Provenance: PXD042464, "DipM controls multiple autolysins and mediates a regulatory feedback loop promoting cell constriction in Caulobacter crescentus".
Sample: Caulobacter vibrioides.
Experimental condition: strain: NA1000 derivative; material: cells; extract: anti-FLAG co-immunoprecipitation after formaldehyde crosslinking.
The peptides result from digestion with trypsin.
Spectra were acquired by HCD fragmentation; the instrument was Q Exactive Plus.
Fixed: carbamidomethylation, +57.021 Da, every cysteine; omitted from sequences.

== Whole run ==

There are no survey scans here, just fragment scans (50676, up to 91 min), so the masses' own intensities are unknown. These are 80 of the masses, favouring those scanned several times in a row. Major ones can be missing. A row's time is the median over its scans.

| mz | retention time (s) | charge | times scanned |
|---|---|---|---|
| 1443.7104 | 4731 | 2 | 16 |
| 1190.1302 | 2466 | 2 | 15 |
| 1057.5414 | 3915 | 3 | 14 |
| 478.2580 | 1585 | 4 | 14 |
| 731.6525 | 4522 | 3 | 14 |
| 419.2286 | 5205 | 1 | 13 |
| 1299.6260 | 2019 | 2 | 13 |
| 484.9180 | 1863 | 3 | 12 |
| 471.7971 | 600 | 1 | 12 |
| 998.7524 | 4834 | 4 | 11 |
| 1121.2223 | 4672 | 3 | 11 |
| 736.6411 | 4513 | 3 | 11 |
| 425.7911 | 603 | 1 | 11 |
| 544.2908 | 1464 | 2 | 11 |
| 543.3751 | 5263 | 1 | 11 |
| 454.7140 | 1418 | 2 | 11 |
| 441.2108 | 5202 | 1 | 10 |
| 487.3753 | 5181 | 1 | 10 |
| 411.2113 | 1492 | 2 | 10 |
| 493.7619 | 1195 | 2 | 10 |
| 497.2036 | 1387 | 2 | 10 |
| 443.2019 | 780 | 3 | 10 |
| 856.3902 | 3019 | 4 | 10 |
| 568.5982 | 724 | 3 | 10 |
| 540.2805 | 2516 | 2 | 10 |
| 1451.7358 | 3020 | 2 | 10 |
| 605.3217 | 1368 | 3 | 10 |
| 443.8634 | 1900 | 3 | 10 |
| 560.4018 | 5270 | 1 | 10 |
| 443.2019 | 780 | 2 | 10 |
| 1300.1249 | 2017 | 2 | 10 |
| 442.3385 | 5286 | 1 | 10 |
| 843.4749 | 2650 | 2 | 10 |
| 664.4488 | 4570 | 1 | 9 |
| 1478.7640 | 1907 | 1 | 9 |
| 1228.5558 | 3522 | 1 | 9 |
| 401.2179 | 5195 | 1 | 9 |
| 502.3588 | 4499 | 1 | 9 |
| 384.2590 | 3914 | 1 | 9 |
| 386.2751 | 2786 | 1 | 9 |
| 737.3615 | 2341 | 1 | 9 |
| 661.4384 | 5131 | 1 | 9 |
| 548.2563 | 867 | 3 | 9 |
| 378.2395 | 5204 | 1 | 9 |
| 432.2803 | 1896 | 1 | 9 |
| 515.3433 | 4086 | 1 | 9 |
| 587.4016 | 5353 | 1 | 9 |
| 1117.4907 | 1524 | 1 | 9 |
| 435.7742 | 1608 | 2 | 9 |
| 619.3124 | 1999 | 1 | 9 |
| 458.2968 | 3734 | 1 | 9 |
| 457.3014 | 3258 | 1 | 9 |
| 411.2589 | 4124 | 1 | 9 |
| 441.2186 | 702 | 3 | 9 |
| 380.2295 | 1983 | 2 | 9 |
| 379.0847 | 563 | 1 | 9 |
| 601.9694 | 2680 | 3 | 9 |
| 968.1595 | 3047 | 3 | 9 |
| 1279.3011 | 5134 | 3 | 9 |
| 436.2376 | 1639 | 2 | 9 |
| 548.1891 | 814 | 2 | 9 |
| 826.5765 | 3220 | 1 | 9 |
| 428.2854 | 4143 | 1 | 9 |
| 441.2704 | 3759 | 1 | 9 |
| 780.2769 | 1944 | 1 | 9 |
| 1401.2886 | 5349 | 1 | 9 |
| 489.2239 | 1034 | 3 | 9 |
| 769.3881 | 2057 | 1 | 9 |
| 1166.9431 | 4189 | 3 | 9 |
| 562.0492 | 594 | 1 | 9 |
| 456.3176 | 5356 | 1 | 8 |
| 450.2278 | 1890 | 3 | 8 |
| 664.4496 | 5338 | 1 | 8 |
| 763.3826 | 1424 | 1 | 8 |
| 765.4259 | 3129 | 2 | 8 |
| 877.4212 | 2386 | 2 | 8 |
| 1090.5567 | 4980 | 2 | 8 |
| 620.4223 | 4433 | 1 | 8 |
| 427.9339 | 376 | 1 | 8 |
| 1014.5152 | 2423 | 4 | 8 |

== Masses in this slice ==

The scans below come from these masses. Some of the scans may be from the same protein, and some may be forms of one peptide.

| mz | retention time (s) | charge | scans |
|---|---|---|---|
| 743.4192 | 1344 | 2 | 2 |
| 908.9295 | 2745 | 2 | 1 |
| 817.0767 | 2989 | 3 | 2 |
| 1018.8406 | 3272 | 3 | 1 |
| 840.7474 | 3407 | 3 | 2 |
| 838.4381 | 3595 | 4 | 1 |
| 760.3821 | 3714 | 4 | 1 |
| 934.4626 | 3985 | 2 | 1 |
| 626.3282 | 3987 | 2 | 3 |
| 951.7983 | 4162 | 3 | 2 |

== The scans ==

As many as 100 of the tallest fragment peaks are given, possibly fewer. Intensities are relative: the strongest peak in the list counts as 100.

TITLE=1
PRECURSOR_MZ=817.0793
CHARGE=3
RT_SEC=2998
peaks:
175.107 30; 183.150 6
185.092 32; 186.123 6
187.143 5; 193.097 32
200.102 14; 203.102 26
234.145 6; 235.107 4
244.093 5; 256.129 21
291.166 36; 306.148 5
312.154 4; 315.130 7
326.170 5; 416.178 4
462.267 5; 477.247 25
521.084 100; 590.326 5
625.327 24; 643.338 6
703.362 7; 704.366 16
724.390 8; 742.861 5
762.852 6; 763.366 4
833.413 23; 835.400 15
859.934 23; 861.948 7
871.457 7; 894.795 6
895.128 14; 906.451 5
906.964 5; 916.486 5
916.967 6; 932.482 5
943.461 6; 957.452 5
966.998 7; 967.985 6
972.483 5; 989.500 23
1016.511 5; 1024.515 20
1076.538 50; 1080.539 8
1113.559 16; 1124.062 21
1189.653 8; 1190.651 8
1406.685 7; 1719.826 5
Marked peaks: [(234.145, "y2"), (291.166, "y3"), (477.247, "y4"), (590.326, "y5"), (704.366, "y6"), (833.413, "y7"), (932.482, "y8"), (989.500, "y9"), (1076.538, "y10"), (703.362, "y13^2"), (859.934, "y17^2"), (916.486, "y18^2"), (966.998, "y19^2"), (1024.515, "y20^2"), (1124.062, "y22^2"), (203.102, "b2"), (972.483, "y9-17"), (185.092, "b2-18"), (256.129, "b3-18"), (175.107, "a2"), (186.123, "GK internal"), (200.102, "AQ internal"), (244.093, "QD internal"), (315.130, "AQD internal"), (416.178, "TAQD internal")]
Likeliest peptide: TTAQDTIGAGKDTLSGVENLWGSK
Chance of being right: 99%

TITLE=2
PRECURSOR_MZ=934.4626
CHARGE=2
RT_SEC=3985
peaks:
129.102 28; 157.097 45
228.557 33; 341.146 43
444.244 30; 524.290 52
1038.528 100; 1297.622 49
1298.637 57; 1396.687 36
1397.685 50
Marked peaks: [(524.290, "y4"), (1038.528, "y9"), (1297.622, "y11"), (1396.687, "y12"), (157.097, "b2"), (341.146, "b4-18"), (129.102, "a2"), (1397.685, "y12 13C")]
Likeliest peptide: GVDSIVCVSVNDVFVMK
Chance of being right: 90%

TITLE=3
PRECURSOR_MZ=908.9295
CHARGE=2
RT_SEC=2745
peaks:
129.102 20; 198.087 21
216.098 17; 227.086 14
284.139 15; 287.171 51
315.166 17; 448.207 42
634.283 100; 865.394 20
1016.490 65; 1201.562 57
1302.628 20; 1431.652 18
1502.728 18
Marked peaks: [(448.207, "y4"), (634.283, "y5"), (1016.490, "y8"), (1201.562, "y11"), (1431.652, "y13"), (216.098, "b3"), (315.166, "b4"), (129.102, "y1-18"), (198.087, "b3-18"), (287.171, "a4"), (284.139, "PW internal")]
Likeliest peptide: ASGVAETGGAPWVWGDEK
Chance of being right: 90%

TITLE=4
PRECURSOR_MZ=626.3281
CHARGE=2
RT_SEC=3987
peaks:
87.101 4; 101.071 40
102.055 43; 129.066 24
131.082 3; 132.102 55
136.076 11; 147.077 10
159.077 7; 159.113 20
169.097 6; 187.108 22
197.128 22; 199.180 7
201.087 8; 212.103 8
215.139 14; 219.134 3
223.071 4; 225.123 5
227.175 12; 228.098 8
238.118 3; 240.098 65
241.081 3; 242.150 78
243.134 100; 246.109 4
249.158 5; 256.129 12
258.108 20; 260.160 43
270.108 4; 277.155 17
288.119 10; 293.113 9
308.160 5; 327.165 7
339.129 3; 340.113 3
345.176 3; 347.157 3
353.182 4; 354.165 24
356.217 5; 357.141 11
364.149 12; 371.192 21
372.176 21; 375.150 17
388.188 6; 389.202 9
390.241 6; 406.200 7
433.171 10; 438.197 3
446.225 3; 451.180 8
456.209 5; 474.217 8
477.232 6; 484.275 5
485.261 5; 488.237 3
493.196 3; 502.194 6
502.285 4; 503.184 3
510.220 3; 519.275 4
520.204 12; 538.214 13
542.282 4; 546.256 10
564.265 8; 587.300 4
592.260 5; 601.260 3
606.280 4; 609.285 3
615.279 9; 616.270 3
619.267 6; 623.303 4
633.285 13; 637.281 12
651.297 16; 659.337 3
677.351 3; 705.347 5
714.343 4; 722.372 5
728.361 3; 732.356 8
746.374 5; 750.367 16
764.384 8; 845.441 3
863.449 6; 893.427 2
Marked peaks: [(132.102, "y1"), (260.160, "y2"), (389.202, "y3"), (502.285, "y4"), (187.108, "b2"), (345.176, "b4"), (474.217, "b5"), (637.281, "b6"), (750.367, "b7"), (863.449, "b8"), (242.150, "y2-18"), (243.134, "y2-17"), (371.192, "y3-18"), (372.176, "y3-17"), (484.275, "y4-18"), (485.261, "y4-17"), (169.097, "b2-18"), (256.129, "b3-18"), (327.165, "b4-18"), (456.209, "b5-18"), (619.267, "b6-18"), (732.356, "b7-18"), (845.441, "b8-18"), (159.113, "a2"), (446.225, "a5"), (609.285, "a6"), (722.372, "a7"), (228.098, "SSA-18 internal"), (246.109, "SSA internal"), (270.108, "SAE-18 internal"), (288.119, "SAE internal"), (356.217, "LLE internal"), (364.149, "AEY internal"), (375.150, "SSAE internal"), (390.241, "YLL internal"), (451.180, "SAEY internal"), (477.232, "AEYL internal"), (101.071, "immonium Q"), (102.055, "immonium E"), (136.076, "immonium Y")]
Likeliest peptide: VSSAEYLLEQL
Chance of being right: 99%

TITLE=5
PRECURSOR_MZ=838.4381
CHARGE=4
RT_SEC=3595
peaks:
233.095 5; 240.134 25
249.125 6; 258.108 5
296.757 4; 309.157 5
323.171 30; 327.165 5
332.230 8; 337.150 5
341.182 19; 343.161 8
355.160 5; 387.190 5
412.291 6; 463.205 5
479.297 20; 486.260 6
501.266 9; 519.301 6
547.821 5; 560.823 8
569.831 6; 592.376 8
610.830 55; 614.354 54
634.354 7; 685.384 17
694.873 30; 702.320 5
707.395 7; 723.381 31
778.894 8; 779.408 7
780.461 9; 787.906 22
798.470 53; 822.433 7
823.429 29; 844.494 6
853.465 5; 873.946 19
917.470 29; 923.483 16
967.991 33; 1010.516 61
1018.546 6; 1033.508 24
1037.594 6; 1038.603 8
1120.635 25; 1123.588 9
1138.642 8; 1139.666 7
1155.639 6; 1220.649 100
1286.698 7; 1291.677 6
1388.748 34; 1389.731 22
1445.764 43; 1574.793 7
Marked peaks: [(332.230, "y3"), (479.297, "y4"), (592.376, "y5"), (707.395, "y6"), (822.433, "y7"), (923.483, "y8"), (1010.516, "y9"), (1123.588, "y10"), (1220.649, "y11"), (610.830, "y11^2"), (1291.677, "y12"), (1388.748, "y13"), (694.873, "y13^2"), (1445.764, "y14"), (723.381, "y14^2"), (1574.793, "y15"), (787.906, "y15^2"), (823.429, "y16^2"), (873.946, "y17^2"), (917.470, "y18^2"), (967.991, "y19^2"), (1033.508, "y20^2"), (412.291, "b4"), (685.384, "b7"), (798.470, "b8"), (1037.594, "b11"), (519.301, "b11^2"), (1138.642, "b12"), (569.831, "b12^2"), (778.894, "y15-18^2"), (780.461, "b8-18"), (1120.635, "b12-18"), (560.823, "b12-18^2"), (634.354, "b13-18^2"), (233.095, "MT internal"), (240.134, "PAA internal"), (249.125, "TF internal"), (258.108, "AEG internal"), (323.171, "GPAP internal"), (341.182, "PAAT internal"), (355.160, "AEGP internal"), (387.190, "GDTL internal")]
Likeliest peptide: AIKVGDTLPAATFMTSTAEGPAPISTDDIFKGK
Chance of being right: 99%

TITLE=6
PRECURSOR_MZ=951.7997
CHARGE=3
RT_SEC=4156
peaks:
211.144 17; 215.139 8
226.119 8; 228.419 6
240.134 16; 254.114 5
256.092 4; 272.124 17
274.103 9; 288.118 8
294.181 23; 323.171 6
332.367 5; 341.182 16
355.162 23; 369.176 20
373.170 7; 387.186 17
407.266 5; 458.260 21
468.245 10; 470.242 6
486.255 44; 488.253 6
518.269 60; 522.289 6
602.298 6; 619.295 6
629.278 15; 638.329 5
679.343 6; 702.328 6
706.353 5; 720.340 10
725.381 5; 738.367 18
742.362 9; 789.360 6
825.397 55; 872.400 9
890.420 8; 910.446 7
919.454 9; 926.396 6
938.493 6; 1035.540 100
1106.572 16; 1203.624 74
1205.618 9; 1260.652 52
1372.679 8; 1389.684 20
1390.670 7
Marked peaks: [(294.181, "y2"), (407.266, "y3"), (522.289, "y4"), (738.367, "y6"), (825.397, "y7"), (938.493, "y8"), (1035.540, "y9"), (518.269, "y9^2"), (1106.572, "y10"), (1203.624, "y11"), (1260.652, "y12"), (1389.684, "y13"), (272.124, "b3"), (373.170, "b4"), (486.255, "b5"), (725.381, "b8"), (1372.679, "y13-17"), (254.114, "b3-18"), (355.162, "b4-18"), (468.245, "b5-18"), (458.260, "a5"), (211.144, "LP internal"), (215.139, "TL internal"), (226.119, "GPA internal"), (240.134, "PAA internal"), (256.092, "GDT-18 internal"), (274.103, "GDT internal"), (323.171, "GPAP internal"), (341.182, "PAAT internal"), (387.186, "GDTL internal"), (488.253, "PAATF internal"), (629.278, "PISTDD internal")]
Likeliest peptide: VGDTLPAATFMTSTAEGPAPISTDDIFK
Chance of being right: 99%

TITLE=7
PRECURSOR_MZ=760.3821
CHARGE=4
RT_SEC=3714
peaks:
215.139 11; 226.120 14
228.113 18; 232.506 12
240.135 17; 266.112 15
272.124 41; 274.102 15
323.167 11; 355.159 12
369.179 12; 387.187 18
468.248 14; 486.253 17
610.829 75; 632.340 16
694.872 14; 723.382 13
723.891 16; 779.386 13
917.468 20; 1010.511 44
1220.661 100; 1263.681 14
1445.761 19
Against scan 6, the neutral mass is about 185.12 Da heavier. Recurring here: scan 6's b3 and b5. Shifted by that mass, divided by the ion's charge: scan 6's y7 to 1010.511 (y9 here), y9 to 1220.661 (y11 here), y9^2 to 610.829 (y11^2 here), y12 to 1445.761 (y14 here).
Marked peaks: [(1010.511, "y9"), (1220.661, "y11"), (610.829, "y11^2"), (694.872, "y13^2"), (1445.761, "y14"), (723.382, "y14^2"), (917.468, "y18^2"), (272.124, "b3"), (486.253, "b5"), (779.386, "y15-17^2"), (355.159, "b4-18"), (468.248, "b5-18"), (215.139, "TL internal"), (226.120, "GPA internal"), (240.135, "PAA internal"), (274.102, "GDT internal"), (387.187, "GDTL internal")]
Likeliest peptide: VGDTLPAATFMTSTAEGPAPISTDDIFKGK
Chance of being right: 60%

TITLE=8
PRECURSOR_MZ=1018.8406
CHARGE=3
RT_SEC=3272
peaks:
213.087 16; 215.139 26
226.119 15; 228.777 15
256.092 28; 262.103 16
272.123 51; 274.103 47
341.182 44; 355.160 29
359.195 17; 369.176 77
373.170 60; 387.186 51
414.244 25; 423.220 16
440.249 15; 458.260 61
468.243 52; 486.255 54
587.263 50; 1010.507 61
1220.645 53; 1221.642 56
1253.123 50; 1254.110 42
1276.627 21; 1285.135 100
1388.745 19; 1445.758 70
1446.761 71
Compared with scan 6, the neutral mass is about 201.12 Da heavier. Shared peaks include scan 6's b3, b4 and b5.
Marked peaks: [(1010.507, "y9"), (1220.645, "y11"), (1388.745, "y13"), (1445.758, "y14"), (1285.135, "y25^2"), (272.123, "b3"), (373.170, "b4"), (486.255, "b5"), (1253.123, "y25-64^2"), (1276.627, "y25-17^2"), (355.160, "b4-18"), (468.243, "b5-18"), (458.260, "a5"), (215.139, "TL internal"), (226.119, "GPA internal"), (256.092, "GDT-18 internal"), (274.103, "GDT internal"), (341.182, "PAAT internal"), (387.186, "GDTL internal"), (1221.642, "y11 13C"), (1446.761, "y14 13C")]
Likeliest peptide: VGDTLPAATFM(+15.99)TSTAEGPAPISTDDIFKGK
Chance of being right: 60%

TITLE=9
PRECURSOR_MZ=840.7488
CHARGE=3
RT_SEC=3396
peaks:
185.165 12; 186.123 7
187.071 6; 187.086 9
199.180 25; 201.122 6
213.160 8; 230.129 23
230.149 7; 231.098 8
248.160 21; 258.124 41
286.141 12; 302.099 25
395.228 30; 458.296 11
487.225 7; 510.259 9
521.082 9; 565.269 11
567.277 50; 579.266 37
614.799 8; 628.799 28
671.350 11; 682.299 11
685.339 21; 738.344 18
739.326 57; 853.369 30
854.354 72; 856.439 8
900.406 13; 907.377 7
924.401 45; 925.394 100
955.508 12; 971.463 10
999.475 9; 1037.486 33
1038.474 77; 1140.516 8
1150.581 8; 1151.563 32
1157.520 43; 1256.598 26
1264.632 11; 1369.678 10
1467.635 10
Marked peaks: [(248.160, "y2"), (395.228, "y3"), (510.259, "y4"), (567.277, "y5"), (682.299, "y6"), (739.326, "y7"), (854.354, "y8"), (925.394, "y9"), (1038.474, "y10"), (1151.563, "y11"), (1264.632, "y12"), (258.124, "b2"), (856.439, "b8"), (971.463, "b9"), (1157.520, "b11"), (579.266, "b11^2"), (1256.598, "b12"), (628.799, "b12^2"), (1369.678, "b13"), (685.339, "b13^2"), (230.149, "y2-18"), (907.377, "y9-18"), (1140.516, "b11-17"), (230.129, "a2"), (185.165, "VL-28 internal"), (186.123, "GK internal"), (187.071, "GE internal"), (213.160, "VL internal"), (286.141, "GID internal"), (302.099, "DGE internal")]
Likeliest peptide: AWGKDQGIDGEVLLIADGN(+0.98)GDFTK
Chance of being right: 98%

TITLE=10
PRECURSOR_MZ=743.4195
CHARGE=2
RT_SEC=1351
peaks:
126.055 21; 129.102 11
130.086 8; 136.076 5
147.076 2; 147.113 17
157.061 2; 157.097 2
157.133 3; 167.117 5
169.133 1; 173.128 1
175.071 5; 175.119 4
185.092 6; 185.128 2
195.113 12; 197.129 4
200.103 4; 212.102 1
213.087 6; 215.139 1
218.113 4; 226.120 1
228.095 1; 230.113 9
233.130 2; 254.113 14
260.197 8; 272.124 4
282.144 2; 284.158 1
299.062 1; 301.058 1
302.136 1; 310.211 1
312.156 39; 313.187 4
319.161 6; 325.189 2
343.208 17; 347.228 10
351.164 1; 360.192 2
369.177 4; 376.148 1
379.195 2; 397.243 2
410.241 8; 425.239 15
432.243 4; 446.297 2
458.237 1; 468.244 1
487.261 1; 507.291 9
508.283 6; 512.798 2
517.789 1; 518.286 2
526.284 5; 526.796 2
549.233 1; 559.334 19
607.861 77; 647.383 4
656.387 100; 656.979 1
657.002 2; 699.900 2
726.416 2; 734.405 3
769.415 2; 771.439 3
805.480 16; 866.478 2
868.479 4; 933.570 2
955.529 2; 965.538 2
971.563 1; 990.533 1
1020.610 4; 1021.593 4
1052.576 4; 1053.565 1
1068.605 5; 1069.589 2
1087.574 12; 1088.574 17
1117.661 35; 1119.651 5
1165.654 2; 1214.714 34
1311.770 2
Marked peaks: [(147.113, "y1"), (260.197, "y2"), (347.228, "y3"), (446.297, "y4"), (805.480, "y7"), (933.570, "y8"), (1020.610, "y9"), (1117.661, "y10"), (559.334, "y10^2"), (1214.714, "y11"), (607.861, "y11^2"), (1311.770, "y12"), (656.387, "y12^2"), (699.900, "y13^2"), (175.071, "b2"), (272.124, "b3"), (369.177, "b4"), (129.102, "y1-18"), (130.086, "y1-17"), (647.383, "y12-18^2"), (157.061, "b2-18"), (254.113, "b3-18"), (351.164, "b4-18"), (147.076, "a2"), (157.097, "SP-28 internal"), (167.117, "PP-28 internal"), (169.133, "PV-28 internal"), (185.092, "SP internal"), (195.113, "PP internal"), (197.129, "PV internal"), (282.144, "SPP internal"), (313.187, "PSK internal"), (360.192, "PVY internal"), (379.195, "SPPP internal"), (410.241, "PPSK internal"), (507.291, "PPPSK internal"), (136.076, "immonium Y")]
Likeliest peptide: SSPPPSKPVYVSIK
Chance of being right: 99%

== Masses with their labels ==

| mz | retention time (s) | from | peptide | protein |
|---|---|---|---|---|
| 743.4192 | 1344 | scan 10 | SSPPPSKPVYVSIK | exbD |
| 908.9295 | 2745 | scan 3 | ASGVAETGGAPWVWGDEK | HTH cro/C1-type domain-containing protein (A0A0H3CAW1) |
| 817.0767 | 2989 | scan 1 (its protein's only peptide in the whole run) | TTAQDTIGAGKDTLSGVENLWGSK | M10 peptidase-related protein (A0A0H3CBA4) (rests on one peptide) |
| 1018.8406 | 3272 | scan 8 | VGDTLPAATFM(+15.99)TSTAEGPAPISTDDIFKGK (uncertain) | Glutathione-dependent peroxiredoxin (A0A0H3CD91), if the peptide is right |
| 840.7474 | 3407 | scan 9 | AWGKDQGIDGEVLLIADGN(+0.98)GDFTK | Glutathione-dependent peroxiredoxin (A0A0H3CD91) |
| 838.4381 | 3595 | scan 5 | AIKVGDTLPAATFMTSTAEGPAPISTDDIFKGK | Glutathione-dependent peroxiredoxin (A0A0H3CD91) |
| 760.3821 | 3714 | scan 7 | VGDTLPAATFMTSTAEGPAPISTDDIFKGK (uncertain) | Glutathione-dependent peroxiredoxin (A0A0H3CD91), if the peptide is right |
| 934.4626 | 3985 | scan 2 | GVDSIVCVSVNDVFVMK | Glutathione-dependent peroxiredoxin (A0A0H3CD91) |
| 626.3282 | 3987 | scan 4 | VSSAEYLLEQL | Glutathione-dependent peroxiredoxin (A0A0H3CD91) |
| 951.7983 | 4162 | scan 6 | VGDTLPAATFMTSTAEGPAPISTDDIFK | Glutathione-dependent peroxiredoxin (A0A0H3CD91) |

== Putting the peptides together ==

- Scans 2, 4, 5, 6 and 9: 5 peptides of Glutathione-dependent peroxiredoxin (CCNA_03505, A0A0H3CD91). These scans cover residues 2-34, 68-108 and 150-160 of its 160 residues. Scans 7 and 8 may belong here too.